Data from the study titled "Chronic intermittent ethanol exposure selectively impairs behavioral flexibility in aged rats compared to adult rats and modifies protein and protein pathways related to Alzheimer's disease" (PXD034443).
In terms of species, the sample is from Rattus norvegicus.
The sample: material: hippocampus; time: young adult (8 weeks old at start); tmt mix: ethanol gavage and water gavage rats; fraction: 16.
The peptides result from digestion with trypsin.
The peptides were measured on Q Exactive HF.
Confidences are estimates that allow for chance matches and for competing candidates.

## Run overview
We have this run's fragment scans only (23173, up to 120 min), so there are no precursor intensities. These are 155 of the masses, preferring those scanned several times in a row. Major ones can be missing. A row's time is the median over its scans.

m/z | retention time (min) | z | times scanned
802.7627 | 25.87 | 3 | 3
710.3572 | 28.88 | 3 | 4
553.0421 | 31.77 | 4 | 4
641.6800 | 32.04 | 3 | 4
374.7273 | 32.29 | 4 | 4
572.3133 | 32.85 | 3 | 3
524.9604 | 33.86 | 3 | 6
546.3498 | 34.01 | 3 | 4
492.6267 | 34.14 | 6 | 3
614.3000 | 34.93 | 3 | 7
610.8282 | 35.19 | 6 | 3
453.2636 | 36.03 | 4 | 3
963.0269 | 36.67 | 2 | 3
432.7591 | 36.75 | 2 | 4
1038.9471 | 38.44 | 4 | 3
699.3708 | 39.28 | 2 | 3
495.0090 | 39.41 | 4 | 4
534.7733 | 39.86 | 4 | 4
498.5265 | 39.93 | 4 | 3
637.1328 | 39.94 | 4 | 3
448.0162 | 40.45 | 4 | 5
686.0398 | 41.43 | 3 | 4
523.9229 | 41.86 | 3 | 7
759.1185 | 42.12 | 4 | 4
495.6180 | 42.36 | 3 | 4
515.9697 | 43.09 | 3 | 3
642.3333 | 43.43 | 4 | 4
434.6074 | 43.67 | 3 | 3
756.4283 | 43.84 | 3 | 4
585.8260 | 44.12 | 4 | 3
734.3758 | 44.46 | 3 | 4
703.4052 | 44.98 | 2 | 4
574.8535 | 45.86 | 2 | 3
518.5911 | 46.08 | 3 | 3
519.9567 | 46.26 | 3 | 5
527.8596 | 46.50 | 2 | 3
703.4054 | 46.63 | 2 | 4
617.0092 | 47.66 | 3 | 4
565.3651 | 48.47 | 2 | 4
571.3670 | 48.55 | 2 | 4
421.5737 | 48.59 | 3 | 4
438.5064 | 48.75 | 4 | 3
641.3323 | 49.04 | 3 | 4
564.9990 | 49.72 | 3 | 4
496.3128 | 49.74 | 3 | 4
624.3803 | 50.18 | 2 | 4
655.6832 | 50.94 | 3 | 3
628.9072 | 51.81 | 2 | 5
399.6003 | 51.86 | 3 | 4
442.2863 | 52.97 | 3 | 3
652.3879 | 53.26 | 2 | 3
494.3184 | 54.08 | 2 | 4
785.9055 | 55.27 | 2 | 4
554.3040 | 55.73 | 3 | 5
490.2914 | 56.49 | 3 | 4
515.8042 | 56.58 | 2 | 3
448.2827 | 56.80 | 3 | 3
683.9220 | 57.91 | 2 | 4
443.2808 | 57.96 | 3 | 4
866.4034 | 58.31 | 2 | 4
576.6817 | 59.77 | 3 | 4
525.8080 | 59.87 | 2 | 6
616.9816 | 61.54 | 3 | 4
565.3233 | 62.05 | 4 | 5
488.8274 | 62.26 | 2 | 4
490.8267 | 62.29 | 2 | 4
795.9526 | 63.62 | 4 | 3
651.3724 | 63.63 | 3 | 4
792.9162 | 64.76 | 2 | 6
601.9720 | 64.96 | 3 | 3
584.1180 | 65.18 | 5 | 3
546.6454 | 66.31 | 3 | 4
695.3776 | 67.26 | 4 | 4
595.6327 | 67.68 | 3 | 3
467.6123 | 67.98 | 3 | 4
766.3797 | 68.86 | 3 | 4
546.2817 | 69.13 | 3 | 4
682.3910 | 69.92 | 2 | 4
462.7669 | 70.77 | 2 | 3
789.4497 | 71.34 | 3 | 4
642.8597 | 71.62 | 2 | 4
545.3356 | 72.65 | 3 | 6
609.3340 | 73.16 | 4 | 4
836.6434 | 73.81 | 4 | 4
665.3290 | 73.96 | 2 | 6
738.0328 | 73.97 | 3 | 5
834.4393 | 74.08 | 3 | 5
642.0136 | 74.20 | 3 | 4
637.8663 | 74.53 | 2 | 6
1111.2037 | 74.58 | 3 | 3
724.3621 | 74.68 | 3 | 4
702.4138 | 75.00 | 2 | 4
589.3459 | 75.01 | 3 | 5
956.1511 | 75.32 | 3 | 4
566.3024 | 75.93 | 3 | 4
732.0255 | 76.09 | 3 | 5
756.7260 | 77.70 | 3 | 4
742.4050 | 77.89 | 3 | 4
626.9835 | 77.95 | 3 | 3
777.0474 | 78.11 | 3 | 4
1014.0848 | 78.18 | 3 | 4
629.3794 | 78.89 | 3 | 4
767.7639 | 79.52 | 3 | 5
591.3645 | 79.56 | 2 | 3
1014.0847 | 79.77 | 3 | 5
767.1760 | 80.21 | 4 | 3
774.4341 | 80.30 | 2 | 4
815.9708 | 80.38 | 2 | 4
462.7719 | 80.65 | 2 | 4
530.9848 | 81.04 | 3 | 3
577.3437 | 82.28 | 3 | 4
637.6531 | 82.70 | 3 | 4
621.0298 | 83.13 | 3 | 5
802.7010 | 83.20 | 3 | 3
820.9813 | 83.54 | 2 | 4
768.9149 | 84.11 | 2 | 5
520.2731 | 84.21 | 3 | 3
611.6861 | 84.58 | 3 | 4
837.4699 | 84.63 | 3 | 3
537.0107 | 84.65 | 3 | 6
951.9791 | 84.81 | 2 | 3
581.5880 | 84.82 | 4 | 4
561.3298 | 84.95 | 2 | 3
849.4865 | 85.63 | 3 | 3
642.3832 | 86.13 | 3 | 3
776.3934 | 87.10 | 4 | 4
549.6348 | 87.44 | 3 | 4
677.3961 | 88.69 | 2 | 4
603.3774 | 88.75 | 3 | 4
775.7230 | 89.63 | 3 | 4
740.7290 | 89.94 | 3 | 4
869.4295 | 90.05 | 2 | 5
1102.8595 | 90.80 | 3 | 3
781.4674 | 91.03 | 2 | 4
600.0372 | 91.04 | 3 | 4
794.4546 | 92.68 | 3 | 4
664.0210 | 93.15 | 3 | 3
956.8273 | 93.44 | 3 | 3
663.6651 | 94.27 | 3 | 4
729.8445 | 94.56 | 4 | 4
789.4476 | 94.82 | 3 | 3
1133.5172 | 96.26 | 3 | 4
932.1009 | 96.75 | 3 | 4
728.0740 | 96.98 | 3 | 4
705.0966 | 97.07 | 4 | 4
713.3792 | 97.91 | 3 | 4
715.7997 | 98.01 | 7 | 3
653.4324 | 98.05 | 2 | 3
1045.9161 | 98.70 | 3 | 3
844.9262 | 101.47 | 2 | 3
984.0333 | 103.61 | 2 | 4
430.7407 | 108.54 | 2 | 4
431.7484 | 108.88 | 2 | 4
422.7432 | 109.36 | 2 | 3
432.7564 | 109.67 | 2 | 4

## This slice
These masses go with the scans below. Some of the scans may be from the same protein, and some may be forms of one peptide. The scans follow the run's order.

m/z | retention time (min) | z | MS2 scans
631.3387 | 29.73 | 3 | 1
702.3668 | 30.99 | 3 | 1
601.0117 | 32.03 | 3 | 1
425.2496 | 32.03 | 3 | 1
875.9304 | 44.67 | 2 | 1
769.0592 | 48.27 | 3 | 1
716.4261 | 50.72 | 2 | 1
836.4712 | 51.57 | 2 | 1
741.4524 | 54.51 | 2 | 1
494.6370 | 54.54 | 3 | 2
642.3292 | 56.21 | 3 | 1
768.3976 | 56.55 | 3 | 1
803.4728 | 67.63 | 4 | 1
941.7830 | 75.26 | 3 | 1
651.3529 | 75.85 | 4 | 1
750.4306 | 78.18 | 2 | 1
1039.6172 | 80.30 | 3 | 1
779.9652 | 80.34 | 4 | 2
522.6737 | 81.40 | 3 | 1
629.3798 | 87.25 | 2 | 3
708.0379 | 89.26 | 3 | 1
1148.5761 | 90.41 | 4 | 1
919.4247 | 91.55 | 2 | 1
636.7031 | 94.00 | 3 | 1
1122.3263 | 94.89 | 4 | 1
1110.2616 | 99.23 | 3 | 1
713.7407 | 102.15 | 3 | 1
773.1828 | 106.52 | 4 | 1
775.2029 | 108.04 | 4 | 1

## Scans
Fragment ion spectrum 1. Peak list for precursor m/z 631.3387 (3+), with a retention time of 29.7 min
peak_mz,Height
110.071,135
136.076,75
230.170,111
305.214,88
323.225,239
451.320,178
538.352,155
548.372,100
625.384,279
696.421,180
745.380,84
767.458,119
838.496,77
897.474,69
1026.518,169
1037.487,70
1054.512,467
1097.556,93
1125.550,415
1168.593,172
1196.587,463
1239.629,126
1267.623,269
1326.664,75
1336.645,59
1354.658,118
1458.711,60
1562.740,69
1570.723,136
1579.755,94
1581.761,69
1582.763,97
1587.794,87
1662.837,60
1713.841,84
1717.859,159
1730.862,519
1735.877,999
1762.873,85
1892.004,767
Proposed sequence: (tmtpro)-RDEGYEAAASSK(tmtpro)
Estimated confidence: secure
Fragment matches: 451.32 [y(1)+], 538.35 [y(2)+], 625.38 [y(3)+], 696.42 [y(4)+], 767.46 [y(5)+], 838.50 [y(6)+], 1054.51 [b(6)+], 1125.55 [b(7)+], 1196.59 [b(8)+], 1267.62 [b(9)+], 1354.66 [b(10)+], 745.38 [b(4)-NH3+], 1037.49 [b(6)-NH3+], 1336.65 [b(10)-H2O+], 1026.52 [a(6)+], 1097.56 [a(7)+], 1168.59 [a(8)+], 1239.63 [a(9)+], 1326.66 [a(10)+], 1892.00 [p+], 136.08 [imm Y], 305.21 [intact tag]

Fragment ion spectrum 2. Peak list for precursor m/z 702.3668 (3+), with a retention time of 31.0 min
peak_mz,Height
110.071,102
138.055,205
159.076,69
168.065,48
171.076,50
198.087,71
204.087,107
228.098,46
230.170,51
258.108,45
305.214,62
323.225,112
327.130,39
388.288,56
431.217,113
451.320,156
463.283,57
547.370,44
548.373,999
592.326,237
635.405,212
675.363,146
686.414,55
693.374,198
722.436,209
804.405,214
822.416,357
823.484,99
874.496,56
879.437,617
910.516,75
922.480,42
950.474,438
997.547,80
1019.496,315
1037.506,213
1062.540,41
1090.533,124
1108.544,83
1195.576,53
Proposed sequence: (tmtpro)-SAETEGASASSTSSPK(tmtpro)
Estimated confidence: secure
Fragment matches: 451.32 [y(1)+], 548.37 [y(2)+], 635.41 [y(3)+], 722.44 [y(4)+], 823.48 [y(5)+], 910.52 [y(6)+], 997.55 [y(7)+], 463.28 [b(2)+], 592.33 [b(3)+], 693.37 [b(4)+], 822.42 [b(5)+], 879.44 [b(6)+], 950.47 [b(7)+], 1037.51 [b(8)+], 1108.54 [b(9)+], 1195.58 [b(10)+], 675.36 [b(4)-H2O+], 804.41 [b(5)-H2O+], 1019.50 [b(8)-H2O+], 1090.53 [b(9)-H2O+], 922.48 [a(7)+], 159.08 [int. AS], 258.11 [int. EGA], 305.21 [intact tag]

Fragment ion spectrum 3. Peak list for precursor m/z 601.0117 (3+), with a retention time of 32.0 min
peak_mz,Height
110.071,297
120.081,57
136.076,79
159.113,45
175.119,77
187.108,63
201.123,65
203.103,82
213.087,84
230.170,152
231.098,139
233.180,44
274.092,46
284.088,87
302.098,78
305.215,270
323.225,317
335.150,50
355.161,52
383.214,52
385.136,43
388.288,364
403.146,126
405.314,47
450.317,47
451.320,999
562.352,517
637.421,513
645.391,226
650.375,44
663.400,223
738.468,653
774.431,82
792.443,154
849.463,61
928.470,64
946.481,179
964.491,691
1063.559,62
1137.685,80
Proposed sequence: K(tmtpro)ETEGDVTSVK(tmtpro)
Estimated confidence: secure
Fragment matches: 451.32 [y(1)+], 637.42 [y(3)+], 738.47 [y(4)+], 562.35 [b(2)+], 663.40 [b(3)+], 792.44 [b(4)+], 849.46 [b(5)+], 964.49 [b(6)+], 1063.56 [b(7)+], 645.39 [b(3)-H2O+], 774.43 [b(4)-H2O+], 946.48 [b(6)-H2O+], 405.31 [a(1)+], 159.11 [int. SV-CO], 187.11 [int. SV], 201.12 [int. VT], 203.10 [int. ET-CO], 213.09 [int. ET-H2O], 231.10 [int. ET], 284.09 [int. EGD-H2O], 302.10 [int. EGD], 403.15 [int. TEGD], 305.22 [intact tag]

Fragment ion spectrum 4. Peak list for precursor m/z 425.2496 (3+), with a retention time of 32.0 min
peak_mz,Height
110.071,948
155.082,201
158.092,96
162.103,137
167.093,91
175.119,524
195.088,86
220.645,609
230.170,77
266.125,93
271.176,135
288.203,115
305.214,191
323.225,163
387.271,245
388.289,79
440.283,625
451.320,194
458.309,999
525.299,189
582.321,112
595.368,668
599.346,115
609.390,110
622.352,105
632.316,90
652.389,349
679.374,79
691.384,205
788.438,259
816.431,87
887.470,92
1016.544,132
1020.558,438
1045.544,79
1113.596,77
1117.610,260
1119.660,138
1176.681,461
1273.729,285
Proposed sequence: (tmtpro)-PGYGHAVLR
Estimated confidence: secure
Fragment matches: 175.12 [y(1)+], 288.20 [y(2)+], 387.27 [y(3)+], 458.31 [y(4)+], 595.37 [y(5)+], 652.39 [y(6)+], 622.35 [b(3)+], 679.37 [b(4)+], 816.43 [b(5)+], 887.47 [b(6)+], 158.09 [y(1)-NH3+], 271.18 [y(2)-NH3+], 788.44 [a(5)+], 1273.73 [p+], 167.09 [int. GH-CO], 195.09 [int. GH], 266.13 [int. GHA], 110.07 [imm H], 305.21 [intact tag]

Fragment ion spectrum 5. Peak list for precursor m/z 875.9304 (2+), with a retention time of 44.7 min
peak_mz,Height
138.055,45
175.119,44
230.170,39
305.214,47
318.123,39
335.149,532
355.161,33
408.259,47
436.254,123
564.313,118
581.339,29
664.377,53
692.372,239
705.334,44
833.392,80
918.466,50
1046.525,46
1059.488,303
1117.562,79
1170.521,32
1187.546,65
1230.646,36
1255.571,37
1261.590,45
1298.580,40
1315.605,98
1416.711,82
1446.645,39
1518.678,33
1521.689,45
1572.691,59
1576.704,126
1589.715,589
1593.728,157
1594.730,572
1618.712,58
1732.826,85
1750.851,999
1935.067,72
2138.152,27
Proposed sequence: (tmtpro)-MQQPEQALADC(cam)R
Estimated confidence: secure
Fragment matches: 175.12 [y(1)+], 335.15 [y(2)+], 705.33 [y(6)+], 833.39 [y(7)+], 1059.49 [y(9)+], 1187.55 [y(10)+], 1315.61 [y(11)+], 436.25 [b(1)+], 564.31 [b(2)+], 692.37 [b(3)+], 918.47 [b(5)+], 1046.53 [b(6)+], 1117.56 [b(7)+], 1230.65 [b(8)+], 1416.71 [b(10)+], 318.12 [y(2)-NH3+], 1170.52 [y(10)-NH3+], 1298.58 [y(11)-NH3+], 408.26 [a(1)+], 664.38 [a(3)+], 1750.85 [p+], 355.16 [int. QPE], 305.21 [intact tag]

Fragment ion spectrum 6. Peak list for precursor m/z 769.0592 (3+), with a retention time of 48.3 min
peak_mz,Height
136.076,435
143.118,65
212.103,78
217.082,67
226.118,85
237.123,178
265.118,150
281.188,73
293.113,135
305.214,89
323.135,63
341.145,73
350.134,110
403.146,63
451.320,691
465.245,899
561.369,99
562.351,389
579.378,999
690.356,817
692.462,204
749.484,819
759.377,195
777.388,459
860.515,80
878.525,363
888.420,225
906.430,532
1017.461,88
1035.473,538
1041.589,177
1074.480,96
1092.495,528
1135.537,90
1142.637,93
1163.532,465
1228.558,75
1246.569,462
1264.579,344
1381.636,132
Proposed sequence: (tmtpro)-C(cam)PQSEEGATYEGIQK(tmtpro)
Estimated confidence: secure
Fragment matches: 451.32 [y(1)+], 579.38 [y(2)+], 692.46 [y(3)+], 749.48 [y(4)+], 878.53 [y(5)+], 1041.59 [y(6)+], 1142.64 [y(7)+], 465.25 [b(1)+], 690.36 [b(3)+], 777.39 [b(4)+], 906.43 [b(5)+], 1035.47 [b(6)+], 1092.50 [b(7)+], 1163.53 [b(8)+], 1264.58 [b(9)+], 561.37 [y(2)-H2O+], 562.35 [y(2)-NH3+], 860.52 [y(5)-H2O+], 759.38 [b(4)-H2O+], 888.42 [b(5)-H2O+], 1017.46 [b(6)-H2O+], 1074.48 [b(7)-H2O+], 1246.57 [b(9)-H2O+], 1135.54 [a(8)+], 217.08 [int. SE], 226.12 [int. PQ], 237.12 [int. TY-CO], 265.12 [int. TY], 293.11 [int. YE], 350.13 [int. YEG], 403.15 [int. SEEG], 136.08 [imm Y], 305.21 [intact tag]

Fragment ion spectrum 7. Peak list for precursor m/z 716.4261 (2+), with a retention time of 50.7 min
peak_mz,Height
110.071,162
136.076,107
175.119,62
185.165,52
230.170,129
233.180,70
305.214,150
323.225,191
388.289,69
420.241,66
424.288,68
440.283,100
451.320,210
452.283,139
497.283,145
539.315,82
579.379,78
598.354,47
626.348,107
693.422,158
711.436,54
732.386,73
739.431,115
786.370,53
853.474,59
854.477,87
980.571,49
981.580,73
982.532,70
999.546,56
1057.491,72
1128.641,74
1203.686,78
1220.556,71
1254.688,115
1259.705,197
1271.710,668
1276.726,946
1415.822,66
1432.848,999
Proposed sequence: (tmtpro)-FSSLNQK(tmtpro)
Estimated confidence: secure
Fragment matches: 451.32 [y(1)+], 579.38 [y(2)+], 693.42 [y(3)+], 980.57 [y(6)+], 452.28 [b(1)+], 539.32 [b(2)+], 626.35 [b(3)+], 739.43 [b(4)+], 853.47 [b(5)+], 424.29 [a(1)+], 598.35 [a(3)+], 711.44 [a(4)+], 305.21 [intact tag]

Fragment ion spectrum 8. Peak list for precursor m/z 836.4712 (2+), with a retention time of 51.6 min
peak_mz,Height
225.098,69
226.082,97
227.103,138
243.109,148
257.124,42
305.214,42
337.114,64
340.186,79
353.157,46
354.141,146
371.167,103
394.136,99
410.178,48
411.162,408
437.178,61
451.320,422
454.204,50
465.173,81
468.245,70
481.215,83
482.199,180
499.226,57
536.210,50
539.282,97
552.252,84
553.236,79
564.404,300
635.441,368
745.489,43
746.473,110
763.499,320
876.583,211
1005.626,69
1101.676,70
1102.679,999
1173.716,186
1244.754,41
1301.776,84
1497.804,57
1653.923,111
Proposed sequence: QNQGAAPEIQALK(tmtpro)
Estimated confidence: secure
Fragment matches: 451.32 [y(1)+], 564.40 [y(2)+], 635.44 [y(3)+], 763.50 [y(4)+], 876.58 [y(5)+], 1005.63 [y(6)+], 1102.68 [y(7)+], 1173.72 [y(8)+], 1244.75 [y(9)+], 1301.78 [y(10)+], 243.11 [b(2)+], 371.17 [b(3)+], 499.23 [b(5)+], 745.49 [y(4)-H2O+], 746.47 [y(4)-NH3+], 225.10 [b(2)-H2O+], 226.08 [b(2)-NH3+], 353.16 [b(3)-H2O+], 354.14 [b(3)-NH3+], 410.18 [b(4)-H2O+], 411.16 [b(4)-NH3+], 481.22 [b(5)-H2O+], 482.20 [b(5)-NH3+], 552.25 [b(6)-H2O+], 553.24 [b(6)-NH3+], 227.10 [int. PE], 257.12 [int. QGA], 340.19 [int. PEI], 468.25 [int. PEIQ], 539.28 [int. PEIQA], 305.21 [intact tag]

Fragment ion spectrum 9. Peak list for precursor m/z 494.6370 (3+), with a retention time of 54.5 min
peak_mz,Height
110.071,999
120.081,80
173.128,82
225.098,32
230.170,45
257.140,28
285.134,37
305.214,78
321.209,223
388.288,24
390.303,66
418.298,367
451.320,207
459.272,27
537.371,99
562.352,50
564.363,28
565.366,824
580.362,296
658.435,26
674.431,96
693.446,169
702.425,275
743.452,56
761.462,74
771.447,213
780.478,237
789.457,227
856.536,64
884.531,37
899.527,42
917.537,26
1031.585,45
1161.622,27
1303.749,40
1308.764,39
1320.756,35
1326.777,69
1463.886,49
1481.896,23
Proposed sequence: (tmtpro)-LFHSLEK(tmtpro)
Estimated confidence: secure
Fragment matches: 451.32 [y(1)+], 580.36 [y(2)+], 693.45 [y(3)+], 780.48 [y(4)+], 917.54 [y(5)+], 459.27 [y(5)++], 418.30 [b(1)+], 565.37 [b(2)+], 702.43 [b(3)+], 789.46 [b(4)+], 1031.59 [b(6)+], 562.35 [y(2)-H2O+], 899.53 [y(5)-H2O+], 771.45 [b(4)-H2O+], 884.53 [b(5)-H2O+], 390.30 [a(1)+], 537.37 [a(2)+], 674.43 [a(3)+], 761.46 [a(4)+], 1481.90 [p+], 225.10 [int. HS], 257.14 [int. FH-CO], 285.13 [int. FH], 110.07 [imm H], 120.08 [imm F], 305.21 [intact tag]

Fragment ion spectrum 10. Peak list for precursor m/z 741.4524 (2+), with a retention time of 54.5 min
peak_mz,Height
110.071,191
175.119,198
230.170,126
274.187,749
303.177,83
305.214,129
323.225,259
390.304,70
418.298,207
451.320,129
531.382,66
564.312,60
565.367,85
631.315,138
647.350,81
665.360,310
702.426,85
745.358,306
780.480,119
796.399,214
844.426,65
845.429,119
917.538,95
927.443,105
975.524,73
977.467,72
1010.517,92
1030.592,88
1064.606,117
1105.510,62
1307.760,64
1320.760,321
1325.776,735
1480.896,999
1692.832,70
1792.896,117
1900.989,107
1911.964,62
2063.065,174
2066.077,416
The same neutral mass as scan 9, in a different charge state and at about the same time. The peaks in common include scan 9's b(1)+, b(2)+, b(3)+, y(1)+, y(4)+ and y(5)+.
Proposed sequence: (tmtpro)-LFHSLEK(tmtpro)
Estimated confidence: probable
Fragment matches: 451.32 [y(1)+], 780.48 [y(4)+], 917.54 [y(5)+], 1064.61 [y(6)+], 418.30 [b(1)+], 565.37 [b(2)+], 702.43 [b(3)+], 390.30 [a(1)+], 110.07 [imm H], 305.21 [intact tag]

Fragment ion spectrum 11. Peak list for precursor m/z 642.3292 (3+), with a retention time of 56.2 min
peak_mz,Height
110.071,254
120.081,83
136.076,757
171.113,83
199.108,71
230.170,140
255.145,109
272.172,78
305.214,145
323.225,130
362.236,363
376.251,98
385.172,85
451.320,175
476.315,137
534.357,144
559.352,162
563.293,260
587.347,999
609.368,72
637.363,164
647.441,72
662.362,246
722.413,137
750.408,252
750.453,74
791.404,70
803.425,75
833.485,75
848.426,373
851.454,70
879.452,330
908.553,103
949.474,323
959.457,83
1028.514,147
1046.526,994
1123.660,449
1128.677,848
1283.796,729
Proposed sequence: (tmtpro)-GPQYEPTGEVGSFPR
Estimated confidence: secure
Fragment matches: 272.17 [y(2)+], 563.29 [y(5)+], 662.36 [y(6)+], 791.40 [y(7)+], 848.43 [y(8)+], 949.47 [y(9)+], 1046.53 [y(10)+], 362.24 [b(1)+], 587.35 [b(3)+], 750.41 [b(4)+], 879.45 [b(5)+], 255.15 [y(2)-NH3+], 1028.51 [y(10)-H2O+], 559.35 [a(3)+], 722.41 [a(4)+], 851.45 [a(5)+], 171.11 [int. PT-CO], 199.11 [int. PT], 385.17 [int. EPTG], 120.08 [imm F], 136.08 [imm Y], 305.21 [intact tag]

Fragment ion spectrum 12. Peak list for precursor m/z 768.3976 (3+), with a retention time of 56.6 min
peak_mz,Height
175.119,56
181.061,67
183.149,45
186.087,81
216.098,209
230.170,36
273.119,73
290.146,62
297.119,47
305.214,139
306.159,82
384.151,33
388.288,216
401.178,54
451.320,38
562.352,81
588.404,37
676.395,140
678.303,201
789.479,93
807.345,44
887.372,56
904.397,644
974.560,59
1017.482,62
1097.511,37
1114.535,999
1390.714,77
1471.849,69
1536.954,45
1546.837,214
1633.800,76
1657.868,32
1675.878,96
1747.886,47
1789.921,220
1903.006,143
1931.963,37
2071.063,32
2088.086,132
Proposed sequence: SQGQLNEK(tmtpro)PLPEGWEMR
Estimated confidence: secure
Fragment matches: 175.12 [y(1)+], 306.16 [y(2)+], 678.30 [y(5)+], 807.35 [y(6)+], 904.40 [y(7)+], 1017.48 [y(8)+], 1114.54 [y(9)+], 1546.84 [y(10)+], 1675.88 [y(11)+], 1789.92 [y(12)+], 1903.01 [y(13)+], 2088.09 [y(15)+], 216.10 [b(2)+], 273.12 [b(3)+], 401.18 [b(4)+], 887.37 [y(7)-NH3+], 1097.51 [y(9)-NH3+], 1657.87 [y(11)-H2O+], 2071.06 [y(15)-NH3+], 384.15 [b(4)-NH3+], 186.09 [int. QG], 562.35 [int. EK(tmtpro)], 676.40 [int. NEK(tmtpro)], 789.48 [int. LNEK(tmtpro)], 305.21 [intact tag]

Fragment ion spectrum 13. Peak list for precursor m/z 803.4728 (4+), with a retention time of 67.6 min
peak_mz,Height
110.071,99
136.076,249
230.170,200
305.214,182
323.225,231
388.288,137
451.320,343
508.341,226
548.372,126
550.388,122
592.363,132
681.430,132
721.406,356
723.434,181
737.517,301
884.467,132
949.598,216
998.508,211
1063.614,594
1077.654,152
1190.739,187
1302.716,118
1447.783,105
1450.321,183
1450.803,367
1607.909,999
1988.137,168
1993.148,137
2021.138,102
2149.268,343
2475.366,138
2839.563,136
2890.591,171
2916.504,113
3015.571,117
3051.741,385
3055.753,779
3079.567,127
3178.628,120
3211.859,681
Proposed sequence: (tmtpro)-K(tmtpro)PDQIFQSYK(tmtpro)PGEVMVK(tmtpro)
Estimated confidence: secure
Fragment matches: 451.32 [y(1)+], 550.39 [y(2)+], 681.43 [y(3)+], 1063.61 [y(7)+], 2021.14 [y(12)+], 737.52 [b(1)+], 949.60 [b(3)+], 1077.65 [b(4)+], 1190.74 [b(5)+], 136.08 [imm Y], 305.21 [intact tag]

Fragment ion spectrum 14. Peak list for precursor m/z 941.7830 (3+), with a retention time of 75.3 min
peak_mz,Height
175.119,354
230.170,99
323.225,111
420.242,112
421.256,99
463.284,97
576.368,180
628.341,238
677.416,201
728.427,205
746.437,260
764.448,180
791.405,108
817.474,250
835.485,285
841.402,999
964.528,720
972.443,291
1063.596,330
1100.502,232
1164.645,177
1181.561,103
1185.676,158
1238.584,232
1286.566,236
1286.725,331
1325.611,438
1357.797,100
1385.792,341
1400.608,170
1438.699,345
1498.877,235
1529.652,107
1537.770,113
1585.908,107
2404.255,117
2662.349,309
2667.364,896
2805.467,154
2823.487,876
Proposed sequence: (tmtpro)-ASITSAEVTEENGEQMPC(cam)YFVR with an M+1 precursor
Estimated confidence: secure
Fragment matches: 175.12 [y(1)+], 421.26 [y(3)+], 841.40 [y(6)+], 972.44 [y(7)+], 1100.50 [y(8)+], 1286.57 [y(10)+], 1400.61 [y(11)+], 1529.65 [y(12)+], 463.28 [b(2)+], 576.37 [b(3)+], 677.42 [b(4)+], 764.45 [b(5)+], 835.49 [b(6)+], 964.53 [b(7)+], 1063.60 [b(8)+], 1164.65 [b(9)+], 746.44 [b(5)-H2O+], 817.47 [b(6)-H2O+]

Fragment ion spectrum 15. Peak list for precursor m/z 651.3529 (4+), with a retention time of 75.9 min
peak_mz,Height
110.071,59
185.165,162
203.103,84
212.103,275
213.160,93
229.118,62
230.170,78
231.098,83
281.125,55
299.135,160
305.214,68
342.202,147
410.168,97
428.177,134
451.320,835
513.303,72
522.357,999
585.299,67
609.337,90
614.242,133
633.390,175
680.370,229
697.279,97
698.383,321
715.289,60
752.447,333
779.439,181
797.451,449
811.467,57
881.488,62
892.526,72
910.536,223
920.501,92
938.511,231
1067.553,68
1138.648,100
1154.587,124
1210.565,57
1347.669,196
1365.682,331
Proposed sequence: LVGQGATAVLLDVPNSEGETEAK(tmtpro)
Estimated confidence: secure
Fragment matches: 451.32 [y(1)+], 522.36 [y(2)+], 752.45 [y(4)+], 881.49 [y(5)+], 938.51 [y(6)+], 1067.55 [y(7)+], 1154.59 [y(8)+], 1365.68 [y(10)+], 213.16 [b(2)+], 698.38 [b(8)+], 797.45 [b(9)+], 910.54 [b(10)+], 1138.65 [b(12)+], 633.39 [y(3)-H2O+], 920.50 [y(6)-H2O+], 1347.67 [y(10)-H2O+], 609.34 [b(7)-H2O+], 680.37 [b(8)-H2O+], 779.44 [b(9)-H2O+], 892.53 [b(10)-H2O+], 185.17 [a(2)+], 203.10 [int. ET-CO], 212.10 [int. PN], 229.12 [int. LD], 231.10 [int. ET], 281.13 [int. PNS-H2O], 299.14 [int. PNS], 342.20 [int. LLD], 428.18 [int. PNSE], 614.24 [int. PNSEGE], 305.21 [intact tag]

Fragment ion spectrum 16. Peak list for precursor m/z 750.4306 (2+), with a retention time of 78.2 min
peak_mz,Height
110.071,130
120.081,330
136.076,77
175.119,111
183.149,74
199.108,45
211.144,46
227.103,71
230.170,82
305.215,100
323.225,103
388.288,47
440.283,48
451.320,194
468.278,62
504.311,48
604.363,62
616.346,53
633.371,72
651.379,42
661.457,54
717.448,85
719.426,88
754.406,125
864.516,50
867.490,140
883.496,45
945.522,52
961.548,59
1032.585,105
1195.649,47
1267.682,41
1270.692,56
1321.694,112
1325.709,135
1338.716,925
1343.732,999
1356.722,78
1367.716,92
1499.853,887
Proposed sequence: (tmtpro)-YASQLPTLFR
Estimated confidence: secure
Fragment matches: 175.12 [y(1)+], 633.37 [y(5)+], 961.55 [y(8)+], 1032.59 [y(9)+], 468.28 [b(1)+], 754.41 [b(4)+], 867.49 [b(5)+], 616.35 [y(5)-NH3+], 440.28 [a(1)+], 1499.85 [p+], 120.08 [imm F], 136.08 [imm Y], 305.22 [intact tag]

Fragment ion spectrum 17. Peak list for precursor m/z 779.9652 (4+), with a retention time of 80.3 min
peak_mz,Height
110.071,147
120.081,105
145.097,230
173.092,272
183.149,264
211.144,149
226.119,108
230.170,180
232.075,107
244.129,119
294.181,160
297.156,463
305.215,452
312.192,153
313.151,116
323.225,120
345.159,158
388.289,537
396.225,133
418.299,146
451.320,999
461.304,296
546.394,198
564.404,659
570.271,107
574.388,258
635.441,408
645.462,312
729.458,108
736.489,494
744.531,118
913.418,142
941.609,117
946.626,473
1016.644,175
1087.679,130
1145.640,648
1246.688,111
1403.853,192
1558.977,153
Proposed sequence: TAAC(cam)LAAGNTVVIK(tmtpro)PAQVTPLTALK(tmtpro)
Estimated confidence: probable
Fragment matches: 451.32 [y(1)+], 564.40 [y(2)+], 635.44 [y(3)+], 736.49 [y(4)+], 946.63 [y(6)+], 173.09 [b(2)+], 244.13 [b(3)+], 546.39 [y(2)-H2O+], 226.12 [b(3)-H2O+], 570.27 [b(6)-H2O+], 913.42 [b(10)-H2O+], 145.10 [a(2)+], 294.18 [int. TPL-H2O], 297.16 [int. PAQ], 312.19 [int. TPL], 345.16 [int. AC(cam)L], 396.23 [int. PAQV], 645.46 [int. VIK(tmtpro)], 729.46 [int. K(tmtpro)PAQ], 744.53 [int. VVIK(tmtpro)], 305.22 [intact tag]

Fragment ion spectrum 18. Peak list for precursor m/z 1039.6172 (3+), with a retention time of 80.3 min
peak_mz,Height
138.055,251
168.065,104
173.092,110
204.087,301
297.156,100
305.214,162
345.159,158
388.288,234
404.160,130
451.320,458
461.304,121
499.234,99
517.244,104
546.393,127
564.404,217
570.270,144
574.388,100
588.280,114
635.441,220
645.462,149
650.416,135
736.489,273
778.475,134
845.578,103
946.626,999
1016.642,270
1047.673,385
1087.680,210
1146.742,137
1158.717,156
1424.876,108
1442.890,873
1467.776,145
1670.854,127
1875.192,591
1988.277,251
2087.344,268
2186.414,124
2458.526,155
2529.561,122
The same neutral mass as scan 17, at another charge and at about the same time. Recurring here: scan 17's b(2)+, y(1)+, y(2)+, y(3)+, y(4)+ and y(6)+.
Proposed sequence: TAAC(cam)LAAGNTVVIK(tmtpro)PAQVTPLTALK(tmtpro)
Estimated confidence: secure
Fragment matches: 451.32 [y(1)+], 564.40 [y(2)+], 635.44 [y(3)+], 736.49 [y(4)+], 946.63 [y(6)+], 1047.67 [y(7)+], 1146.74 [y(8)+], 1442.89 [y(11)+], 1875.19 [y(12)+], 1988.28 [y(13)+], 2087.34 [y(14)+], 2186.41 [y(15)+], 2458.53 [y(18)+], 2529.56 [y(19)+], 173.09 [b(2)+], 404.16 [b(4)+], 517.24 [b(5)+], 588.28 [b(6)+], 546.39 [y(2)-H2O+], 1424.88 [y(11)-H2O+], 499.23 [b(5)-H2O+], 570.27 [b(6)-H2O+], 297.16 [int. PAQ], 345.16 [int. AC(cam)L], 645.46 [int. VIK(tmtpro)], 305.21 [intact tag]

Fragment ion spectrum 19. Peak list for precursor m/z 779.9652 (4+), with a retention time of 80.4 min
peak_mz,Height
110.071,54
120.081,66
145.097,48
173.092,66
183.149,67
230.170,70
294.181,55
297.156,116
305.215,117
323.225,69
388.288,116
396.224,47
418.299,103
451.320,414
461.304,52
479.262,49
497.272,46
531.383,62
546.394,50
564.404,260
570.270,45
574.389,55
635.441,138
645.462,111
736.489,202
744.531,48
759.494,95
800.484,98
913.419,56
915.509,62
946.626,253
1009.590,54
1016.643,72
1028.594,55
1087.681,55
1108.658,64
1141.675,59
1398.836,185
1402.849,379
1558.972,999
Same precursor as scan 17 and at about the same time. Recurring here: that scan's b(2)+, y(1)+, y(2)+, y(3)+, y(4)+ and y(6)+.
Proposed sequence: TAAC(cam)LAAGNTVVIK(tmtpro)PAQVTPLTALK(tmtpro)
Estimated confidence: probable
Fragment matches: 451.32 [y(1)+], 564.40 [y(2)+], 635.44 [y(3)+], 736.49 [y(4)+], 946.63 [y(6)+], 173.09 [b(2)+], 546.39 [y(2)-H2O+], 570.27 [b(6)-H2O+], 913.42 [b(10)-H2O+], 145.10 [a(2)+], 297.16 [int. PAQ], 396.22 [int. PAQV], 497.27 [int. PAQVT], 645.46 [int. VIK(tmtpro)], 744.53 [int. VVIK(tmtpro)], 305.22 [intact tag]

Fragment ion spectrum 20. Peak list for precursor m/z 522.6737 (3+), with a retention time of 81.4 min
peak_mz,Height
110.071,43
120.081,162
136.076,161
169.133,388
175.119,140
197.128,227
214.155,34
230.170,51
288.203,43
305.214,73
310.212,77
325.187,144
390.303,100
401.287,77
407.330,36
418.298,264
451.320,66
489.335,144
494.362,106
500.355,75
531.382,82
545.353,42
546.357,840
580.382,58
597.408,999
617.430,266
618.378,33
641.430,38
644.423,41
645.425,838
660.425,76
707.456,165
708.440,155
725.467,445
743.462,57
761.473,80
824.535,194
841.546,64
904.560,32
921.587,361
Proposed sequence: (tmtpro)-IAGVPVQPVLIR
Estimated confidence: secure
Fragment matches: 175.12 [y(1)+], 288.20 [y(2)+], 401.29 [y(3)+], 500.36 [y(4)+], 597.41 [y(5)+], 725.47 [y(6)+], 824.54 [y(7)+], 921.59 [y(8)+], 418.30 [b(1)+], 489.34 [b(2)+], 546.36 [b(3)+], 645.43 [b(4)+], 841.55 [b(6)+], 580.38 [y(5)-NH3+], 708.44 [y(6)-NH3+], 904.56 [y(8)-NH3+], 390.30 [a(1)+], 617.43 [a(4)+], 169.13 [int. VP-CO], 197.13 [int. VP], 310.21 [int. PVL], 325.19 [int. PVQ], 305.21 [intact tag]

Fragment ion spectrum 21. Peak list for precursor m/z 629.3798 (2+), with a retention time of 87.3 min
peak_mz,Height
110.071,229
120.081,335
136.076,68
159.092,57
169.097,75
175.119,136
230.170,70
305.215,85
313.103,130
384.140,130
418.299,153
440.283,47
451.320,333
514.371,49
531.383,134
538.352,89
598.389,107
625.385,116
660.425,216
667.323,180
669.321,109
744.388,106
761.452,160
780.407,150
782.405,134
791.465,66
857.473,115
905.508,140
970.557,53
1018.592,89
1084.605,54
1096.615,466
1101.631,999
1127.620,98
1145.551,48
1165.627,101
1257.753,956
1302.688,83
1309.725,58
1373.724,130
Proposed sequence: (tmtpro)-FYELILR
Estimated confidence: probable
Fragment matches: 175.12 [y(1)+], 514.37 [y(4)+], 744.39 [b(3)+], 857.47 [b(4)+], 970.56 [b(5)+], 1257.75 [p+], 120.08 [imm F], 136.08 [imm Y], 305.22 [intact tag]

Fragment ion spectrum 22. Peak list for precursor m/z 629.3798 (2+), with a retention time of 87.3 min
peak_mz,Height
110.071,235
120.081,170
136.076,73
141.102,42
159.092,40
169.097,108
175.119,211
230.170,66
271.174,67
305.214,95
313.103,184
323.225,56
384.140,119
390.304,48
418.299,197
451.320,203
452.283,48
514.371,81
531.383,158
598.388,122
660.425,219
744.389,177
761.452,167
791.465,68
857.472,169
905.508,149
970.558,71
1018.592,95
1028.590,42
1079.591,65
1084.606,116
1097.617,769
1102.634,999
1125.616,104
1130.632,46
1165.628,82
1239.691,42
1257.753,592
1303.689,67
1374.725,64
The same precursor as scan 21 and at about the same time. The peaks in common include that scan's b(3)+, b(4)+, b(5)+, y(1)+ and y(4)+.
Proposed sequence: (tmtpro)-FYELILR
Estimated confidence: secure
Fragment matches: 175.12 [y(1)+], 514.37 [y(4)+], 452.28 [b(1)+], 744.39 [b(3)+], 857.47 [b(4)+], 970.56 [b(5)+], 271.17 [y(2)-NH3+], 1257.75 [p+], 120.08 [imm F], 136.08 [imm Y], 305.21 [intact tag]

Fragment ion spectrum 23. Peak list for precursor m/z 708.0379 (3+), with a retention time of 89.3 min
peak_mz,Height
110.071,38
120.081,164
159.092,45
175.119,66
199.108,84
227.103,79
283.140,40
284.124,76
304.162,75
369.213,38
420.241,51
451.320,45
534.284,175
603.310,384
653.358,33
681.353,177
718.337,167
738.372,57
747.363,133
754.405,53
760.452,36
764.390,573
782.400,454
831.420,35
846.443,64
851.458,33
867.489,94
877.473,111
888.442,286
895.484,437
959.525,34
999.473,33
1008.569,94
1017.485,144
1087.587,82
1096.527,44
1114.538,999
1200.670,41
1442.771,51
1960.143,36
Proposed sequence: (tmtpro)-DNFTLIPEGIN(deam)GIEER
Estimated confidence: secure
Fragment matches: 175.12 [y(1)+], 304.16 [y(2)+], 603.31 [y(5)+], 718.34 [y(6)+], 831.42 [y(7)+], 888.44 [y(8)+], 1017.49 [y(9)+], 1114.54 [y(10)+], 420.24 [b(1)+], 534.28 [b(2)+], 681.35 [b(3)+], 782.40 [b(4)+], 895.48 [b(5)+], 1008.57 [b(6)+], 999.47 [y(9)-H2O+], 1096.53 [y(10)-H2O+], 764.39 [b(4)-H2O+], 877.47 [b(5)-H2O+], 653.36 [a(3)+], 754.41 [a(4)+], 867.49 [a(5)+], 199.11 [int. PE-CO], 227.10 [int. PE], 284.12 [int. PEG], 120.08 [imm F]

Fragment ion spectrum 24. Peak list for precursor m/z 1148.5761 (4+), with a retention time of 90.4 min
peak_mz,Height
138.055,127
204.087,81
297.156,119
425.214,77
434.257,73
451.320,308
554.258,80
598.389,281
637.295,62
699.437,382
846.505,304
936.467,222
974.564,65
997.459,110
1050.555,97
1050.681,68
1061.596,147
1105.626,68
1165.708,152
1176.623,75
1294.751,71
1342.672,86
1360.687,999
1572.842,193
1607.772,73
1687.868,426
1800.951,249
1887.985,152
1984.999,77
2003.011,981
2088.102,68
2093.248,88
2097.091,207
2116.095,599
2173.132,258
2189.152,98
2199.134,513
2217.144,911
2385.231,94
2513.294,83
Proposed sequence: (tmtpro)-EALK(tmtpro)DEYDDLSDLTPAQQETLNDW(ox)DSQFTFK(tmtpro)
Estimated confidence: favoured
Fragment matches: 451.32 [y(1)+], 598.39 [y(2)+], 699.44 [y(3)+], 846.51 [y(4)+], 974.56 [y(5)+], 1061.60 [y(6)+], 1176.62 [y(7)+], 1607.77 [y(10)+], 434.26 [b(1)+], 1050.68 [b(4)+], 1165.71 [b(5)+], 1294.75 [b(6)+], 1572.84 [b(8)+], 1687.87 [b(9)+], 1800.95 [b(10)+], 1887.99 [b(11)+], 2003.01 [b(12)+], 2116.10 [b(13)+], 2217.14 [b(14)+], 2385.23 [b(16)+], 2513.29 [b(17)+], 1360.69 [y(8)-H2O+], 1985.00 [b(12)-H2O+], 2199.13 [b(14)-H2O+], 2088.10 [a(13)+], 2189.15 [a(14)+], 297.16 [int. PAQ], 425.21 [int. PAQQ], 554.26 [int. PAQQE]

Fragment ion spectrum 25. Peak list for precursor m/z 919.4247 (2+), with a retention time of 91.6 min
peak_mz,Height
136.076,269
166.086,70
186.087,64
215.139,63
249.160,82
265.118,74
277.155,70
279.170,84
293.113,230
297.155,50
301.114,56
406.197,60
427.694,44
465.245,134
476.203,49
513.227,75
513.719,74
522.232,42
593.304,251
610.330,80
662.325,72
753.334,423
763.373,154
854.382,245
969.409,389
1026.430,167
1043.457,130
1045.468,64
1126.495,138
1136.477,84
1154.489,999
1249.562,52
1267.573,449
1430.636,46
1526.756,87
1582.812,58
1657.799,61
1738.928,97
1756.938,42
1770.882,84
Proposed sequence: (tmtpro)-C(cam)QC(cam)TDGQIYEIF
Estimated confidence: secure
Fragment matches: 166.09 [y(1)+], 279.17 [y(2)+], 465.25 [b(1)+], 593.30 [b(2)+], 753.33 [b(3)+], 854.38 [b(4)+], 969.41 [b(5)+], 1026.43 [b(6)+], 1154.49 [b(7)+], 1267.57 [b(8)+], 1430.64 [b(9)+], 1136.48 [b(7)-H2O+], 1249.56 [b(8)-H2O+], 1126.50 [a(7)+], 186.09 [int. GQ], 249.16 [int. IY-CO], 265.12 [int. YE-CO], 277.16 [int. IY], 293.11 [int. YE], 301.11 [int. DGQ], 406.20 [int. IYE], 136.08 [imm Y]

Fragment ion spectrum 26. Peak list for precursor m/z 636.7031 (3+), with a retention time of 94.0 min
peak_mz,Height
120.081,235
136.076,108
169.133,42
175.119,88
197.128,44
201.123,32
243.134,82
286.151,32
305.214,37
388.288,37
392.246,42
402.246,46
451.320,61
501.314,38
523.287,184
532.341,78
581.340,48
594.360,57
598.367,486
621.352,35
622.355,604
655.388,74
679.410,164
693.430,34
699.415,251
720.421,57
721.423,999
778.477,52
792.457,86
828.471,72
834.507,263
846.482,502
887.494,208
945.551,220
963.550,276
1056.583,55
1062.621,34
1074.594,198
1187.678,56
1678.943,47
Proposed sequence: (tmtpro)-SMVVIEVFTPVVQR
Estimated confidence: secure
Fragment matches: 175.12 [y(1)+], 402.25 [y(3)+], 501.31 [y(4)+], 598.37 [y(5)+], 699.42 [y(6)+], 846.48 [y(7)+], 945.55 [y(8)+], 1074.59 [y(9)+], 1187.68 [y(10)+], 392.25 [b(1)+], 523.29 [b(2)+], 622.36 [b(3)+], 721.42 [b(4)+], 834.51 [b(5)+], 963.55 [b(6)+], 1062.62 [b(7)+], 286.15 [y(2)-NH3+], 581.34 [y(5)-NH3+], 828.47 [y(7)-H2O+], 1056.58 [y(9)-H2O+], 594.36 [a(3)+], 693.43 [a(4)+], 169.13 [int. PV-CO], 197.13 [int. PV], 243.13 [int. IE], 120.08 [imm F], 305.21 [intact tag]

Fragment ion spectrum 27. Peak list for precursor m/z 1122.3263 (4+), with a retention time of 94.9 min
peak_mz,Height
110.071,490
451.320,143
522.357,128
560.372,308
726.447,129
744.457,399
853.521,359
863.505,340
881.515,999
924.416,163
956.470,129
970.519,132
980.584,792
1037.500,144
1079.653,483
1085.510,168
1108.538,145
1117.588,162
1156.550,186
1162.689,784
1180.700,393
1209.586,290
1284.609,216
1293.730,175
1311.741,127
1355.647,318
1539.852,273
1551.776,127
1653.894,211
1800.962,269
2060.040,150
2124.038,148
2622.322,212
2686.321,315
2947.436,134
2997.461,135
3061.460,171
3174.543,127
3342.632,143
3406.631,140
Proposed sequence: (tmtpro)-AALPSHVVTMLDNFPTNLHPM(ox)SQLSAAITALNSESNFAR
Estimated confidence: probable
Fragment matches: 924.42 [y(8)+], 1037.50 [y(9)+], 1108.54 [y(10)+], 1209.59 [y(11)+], 1551.78 [y(15)+], 2124.04 [y(20)+], 2686.32 [y(25)+], 2947.44 [y(27)+], 560.37 [b(3)+], 744.46 [b(5)+], 881.52 [b(6)+], 980.58 [b(7)+], 1079.65 [b(8)+], 1180.70 [b(9)+], 1311.74 [b(10)+], 1539.85 [b(12)+], 1653.89 [b(13)+], 1800.96 [b(14)+], 2060.04 [y(20)-CH4SO+], 2622.32 [y(25)-CH4SO+], 726.45 [b(5)-H2O+], 863.51 [b(6)-H2O+], 1162.69 [b(9)-H2O+], 1293.73 [b(10)-H2O+], 853.52 [a(6)+], 110.07 [imm H]

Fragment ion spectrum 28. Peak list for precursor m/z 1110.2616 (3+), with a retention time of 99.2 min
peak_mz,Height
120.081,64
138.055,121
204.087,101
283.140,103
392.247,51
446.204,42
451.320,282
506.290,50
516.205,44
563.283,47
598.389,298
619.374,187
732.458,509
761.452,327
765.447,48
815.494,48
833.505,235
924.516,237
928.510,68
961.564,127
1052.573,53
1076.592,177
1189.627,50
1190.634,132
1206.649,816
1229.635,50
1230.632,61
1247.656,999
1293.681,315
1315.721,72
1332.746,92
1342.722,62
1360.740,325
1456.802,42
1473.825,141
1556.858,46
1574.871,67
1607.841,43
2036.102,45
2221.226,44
Proposed sequence: (tmtpro)-SNLLTQDNGILTFSNLSPGQYYFK(tmtpro)
Estimated confidence: secure
Fragment matches: 451.32 [y(1)+], 598.39 [y(2)+], 761.45 [y(3)+], 924.52 [y(4)+], 1052.57 [y(5)+], 1206.65 [y(7)+], 1293.68 [y(8)+], 1607.84 [y(11)+], 392.25 [b(1)+], 506.29 [b(2)+], 619.37 [b(3)+], 732.46 [b(4)+], 833.51 [b(5)+], 961.56 [b(6)+], 1076.59 [b(7)+], 1190.63 [b(8)+], 1247.66 [b(9)+], 1360.74 [b(10)+], 1473.83 [b(11)+], 1574.87 [b(12)+], 2036.10 [b(16)+], 1189.63 [y(7)-NH3+], 815.49 [b(5)-H2O+], 1229.64 [b(9)-H2O+], 1230.63 [b(9)-NH3+], 1342.72 [b(10)-H2O+], 1456.80 [b(11)-NH3+], 1556.86 [b(12)-H2O+], 1332.75 [a(10)+], 283.14 [int. PGQ], 446.20 [int. PGQY], 120.08 [imm F]

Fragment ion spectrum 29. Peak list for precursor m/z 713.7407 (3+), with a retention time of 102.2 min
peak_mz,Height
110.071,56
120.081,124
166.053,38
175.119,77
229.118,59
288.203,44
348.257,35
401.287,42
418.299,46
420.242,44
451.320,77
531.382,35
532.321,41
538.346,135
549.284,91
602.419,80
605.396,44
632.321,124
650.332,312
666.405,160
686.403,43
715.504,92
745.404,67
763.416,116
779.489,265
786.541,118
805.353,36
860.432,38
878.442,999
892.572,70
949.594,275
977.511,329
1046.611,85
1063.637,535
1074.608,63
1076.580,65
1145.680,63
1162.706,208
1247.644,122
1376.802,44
Proposed sequence: (tmtpro)-DETLDVVNGLLQHILR
Estimated confidence: secure
Fragment matches: 175.12 [y(1)+], 288.20 [y(2)+], 401.29 [y(3)+], 538.35 [y(4)+], 666.41 [y(5)+], 779.49 [y(6)+], 892.57 [y(7)+], 949.59 [y(8)+], 1063.64 [y(9)+], 532.32 [y(9)++], 1162.71 [y(10)+], 1376.80 [y(12)+], 420.24 [b(1)+], 549.28 [b(2)+], 650.33 [b(3)+], 763.42 [b(4)+], 878.44 [b(5)+], 977.51 [b(6)+], 1076.58 [b(7)+], 1247.64 [b(9)+], 1046.61 [y(9)-NH3+], 1145.68 [y(10)-NH3+], 632.32 [b(3)-H2O+], 745.40 [b(4)-H2O+], 860.43 [b(5)-H2O+], 229.12 [int. LD], 110.07 [imm H]

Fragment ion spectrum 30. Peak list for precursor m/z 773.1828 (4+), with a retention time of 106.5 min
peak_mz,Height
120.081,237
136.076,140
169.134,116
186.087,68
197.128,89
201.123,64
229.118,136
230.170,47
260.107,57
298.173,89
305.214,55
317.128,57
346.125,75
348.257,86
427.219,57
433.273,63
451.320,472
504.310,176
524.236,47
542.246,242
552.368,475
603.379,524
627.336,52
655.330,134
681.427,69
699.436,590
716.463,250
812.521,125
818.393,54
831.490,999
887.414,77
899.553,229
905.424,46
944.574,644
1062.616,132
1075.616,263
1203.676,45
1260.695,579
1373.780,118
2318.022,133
Proposed sequence: (tmtpro)-QAVIDLMQGIPVTEDLYSIFTK(tmtpro)
Estimated confidence: secure
Fragment matches: 451.32 [y(1)+], 552.37 [y(2)+], 699.44 [y(3)+], 812.52 [y(4)+], 899.55 [y(5)+], 1062.62 [y(6)+], 433.27 [b(1)+], 504.31 [b(2)+], 603.38 [b(3)+], 716.46 [b(4)+], 831.49 [b(5)+], 944.57 [b(6)+], 1075.62 [b(7)+], 1203.68 [b(8)+], 1260.70 [b(9)+], 1373.78 [b(10)+], 681.43 [y(3)-H2O+], 169.13 [int. PV-CO], 186.09 [int. QG], 197.13 [int. PV], 201.12 [int. VT], 229.12 [int. ID], 260.11 [int. MQ], 317.13 [int. MQG], 346.13 [int. TED], 427.22 [int. PVTE], 542.25 [int. PVTED], 655.33 [int. PVTEDL], 120.08 [imm F], 136.08 [imm Y], 305.21 [intact tag]

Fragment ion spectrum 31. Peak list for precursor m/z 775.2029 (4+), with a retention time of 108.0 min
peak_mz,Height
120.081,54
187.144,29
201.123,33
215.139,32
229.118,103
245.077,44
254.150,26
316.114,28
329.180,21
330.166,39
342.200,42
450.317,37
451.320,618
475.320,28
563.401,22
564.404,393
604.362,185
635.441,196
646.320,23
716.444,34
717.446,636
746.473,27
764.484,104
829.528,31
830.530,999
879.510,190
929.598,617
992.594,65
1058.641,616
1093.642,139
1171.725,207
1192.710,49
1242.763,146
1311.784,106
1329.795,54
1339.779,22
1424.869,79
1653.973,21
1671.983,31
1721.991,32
Proposed sequence: (tmtpro)-AVELLVELASLQTSFVTLDEAIK(tmtpro)
Estimated confidence: secure
Fragment matches: 451.32 [y(1)+], 564.40 [y(2)+], 635.44 [y(3)+], 764.48 [y(4)+], 879.51 [y(5)+], 992.59 [y(6)+], 1093.64 [y(7)+], 1192.71 [y(8)+], 1339.78 [y(9)+], 475.32 [b(2)+], 604.36 [b(3)+], 717.45 [b(4)+], 830.53 [b(5)+], 929.60 [b(6)+], 1058.64 [b(7)+], 1171.73 [b(8)+], 1242.76 [b(9)+], 1329.80 [b(10)+], 1671.98 [b(13)+], 746.47 [y(4)-H2O+], 1311.78 [b(10)-H2O+], 1424.87 [b(11)-H2O+], 1653.97 [b(13)-H2O+], 187.14 [int. TL-CO], 201.12 [int. SL], 215.14 [int. TL], 229.12 [int. VE], 245.08 [int. DE], 316.11 [int. DEA], 329.18 [int. SLQ], 330.17 [int. TLD], 342.20 [int. VEL], 120.08 [imm F]

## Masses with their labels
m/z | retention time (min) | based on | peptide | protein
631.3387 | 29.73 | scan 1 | (tmtpro)-RDEGYEAAASSK(tmtpro) | Sart1
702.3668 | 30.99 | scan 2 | (tmtpro)-SAETEGASASSTSSPK(tmtpro) | Marcks
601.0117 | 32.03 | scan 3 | K(tmtpro)ETEGDVTSVK(tmtpro) | Cct8
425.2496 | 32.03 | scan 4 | (tmtpro)-PGYGHAVLR | Cs
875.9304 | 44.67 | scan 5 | (tmtpro)-MQQPEQALADC(cam)R | Stub1
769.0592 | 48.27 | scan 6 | (tmtpro)-C(cam)PQSEEGATYEGIQK(tmtpro) | Aldh1l1
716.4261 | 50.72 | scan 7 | (tmtpro)-FSSLNQK(tmtpro) | Inpp5f
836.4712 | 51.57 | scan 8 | QNQGAAPEIQALK(tmtpro) | Hook3
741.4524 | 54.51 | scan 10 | (tmtpro)-LFHSLEK(tmtpro) | Hook3
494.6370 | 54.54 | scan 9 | (tmtpro)-LFHSLEK(tmtpro) | Hook3
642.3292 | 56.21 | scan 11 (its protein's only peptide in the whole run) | (tmtpro)-GPQYEPTGEVGSFPR | Cul9 (rests on one peptide)
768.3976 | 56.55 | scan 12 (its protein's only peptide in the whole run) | SQGQLNEK(tmtpro)PLPEGWEMR | Itch (rests on one peptide)
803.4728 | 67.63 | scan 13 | (tmtpro)-K(tmtpro)PDQIFQSYK(tmtpro)PGEVMVK(tmtpro) | Usp47
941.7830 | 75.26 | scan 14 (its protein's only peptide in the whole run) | (tmtpro)-ASITSAEVTEENGEQMPC(cam)YFVR with an M+1 precursor | Snx25 (rests on one peptide)
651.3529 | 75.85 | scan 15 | LVGQGATAVLLDVPNSEGETEAK(tmtpro) | Hsd17b10
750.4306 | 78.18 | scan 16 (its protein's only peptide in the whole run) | (tmtpro)-YASQLPTLFR | Pelp1 (rests on one peptide)
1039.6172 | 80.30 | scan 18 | TAAC(cam)LAAGNTVVIK(tmtpro)PAQVTPLTALK(tmtpro) | Aldh1l1
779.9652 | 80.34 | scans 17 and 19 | TAAC(cam)LAAGNTVVIK(tmtpro)PAQVTPLTALK(tmtpro) | Aldh1l1
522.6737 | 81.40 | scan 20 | (tmtpro)-IAGVPVQPVLIR | Lpcat4
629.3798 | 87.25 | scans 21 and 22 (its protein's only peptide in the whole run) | (tmtpro)-FYELILR | Fam124a (rests on one peptide)
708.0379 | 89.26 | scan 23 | (tmtpro)-DNFTLIPEGIN(deam)GIEER | Dpysl4
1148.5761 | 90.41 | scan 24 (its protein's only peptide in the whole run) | (tmtpro)-EALK(tmtpro)DEYDDLSDLTPAQQETLNDW(ox)DSQFTFK(tmtpro) (uncertain) | Pgrmc1, if the peptide is right (rests on one peptide)
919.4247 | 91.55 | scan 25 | (tmtpro)-C(cam)QC(cam)TDGQIYEIF | Dpysl4
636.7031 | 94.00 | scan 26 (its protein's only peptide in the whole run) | (tmtpro)-SMVVIEVFTPVVQR | Cmip (rests on one peptide)
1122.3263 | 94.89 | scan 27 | (tmtpro)-AALPSHVVTMLDNFPTNLHPM(ox)SQLSAAITALNSESNFAR | Cs
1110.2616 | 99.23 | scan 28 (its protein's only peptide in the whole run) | (tmtpro)-SNLLTQDNGILTFSNLSPGQYYFK(tmtpro) | Nomo1 (rests on one peptide)
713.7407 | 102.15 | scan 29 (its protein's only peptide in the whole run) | (tmtpro)-DETLDVVNGLLQHILR | Nt5c3b (rests on one peptide)
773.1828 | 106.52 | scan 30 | (tmtpro)-QAVIDLMQGIPVTEDLYSIFTK(tmtpro) | Inpp5f
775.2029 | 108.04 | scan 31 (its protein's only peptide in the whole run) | (tmtpro)-AVELLVELASLQTSFVTLDEAIK(tmtpro) | Atp6v1d (rests on one peptide)

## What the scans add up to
- Scans 4 and 27: 2 peptides of Citrate synthase, mitochondrial (Cs, Q8VHF5). These scans cover residues 145-183 and 343-351 of its 466 residues.
- Scans 6, 17, 18 and 19: 2 peptides of Cytosolic 10-formyltetrahydrofolate dehydrogenase (Aldh1l1, P28037). These scans cover residues 191-205 and 584-608 of its 902 residues.
- Scans 7 and 30: 2 peptides of Inositol polyphosphate-5-phosphatase F (Inpp5f, A0A8I5ZLP4). These scans cover residues 568-589 and 790-796 of its 1140 residues.
- Scans 8, 9 and 10: 2 peptides of Protein Hook homolog 3 (Hook3, A0A8I5ZWS4). These scans cover residues 622-634 and 643-649 of its 725 residues.
- Scans 23 and 25: 2 peptides of Dihydropyrimidinase-related protein 4 (Dpysl4, Q62951). These scans cover residues 166-177 and 338-353 of its 564 residues.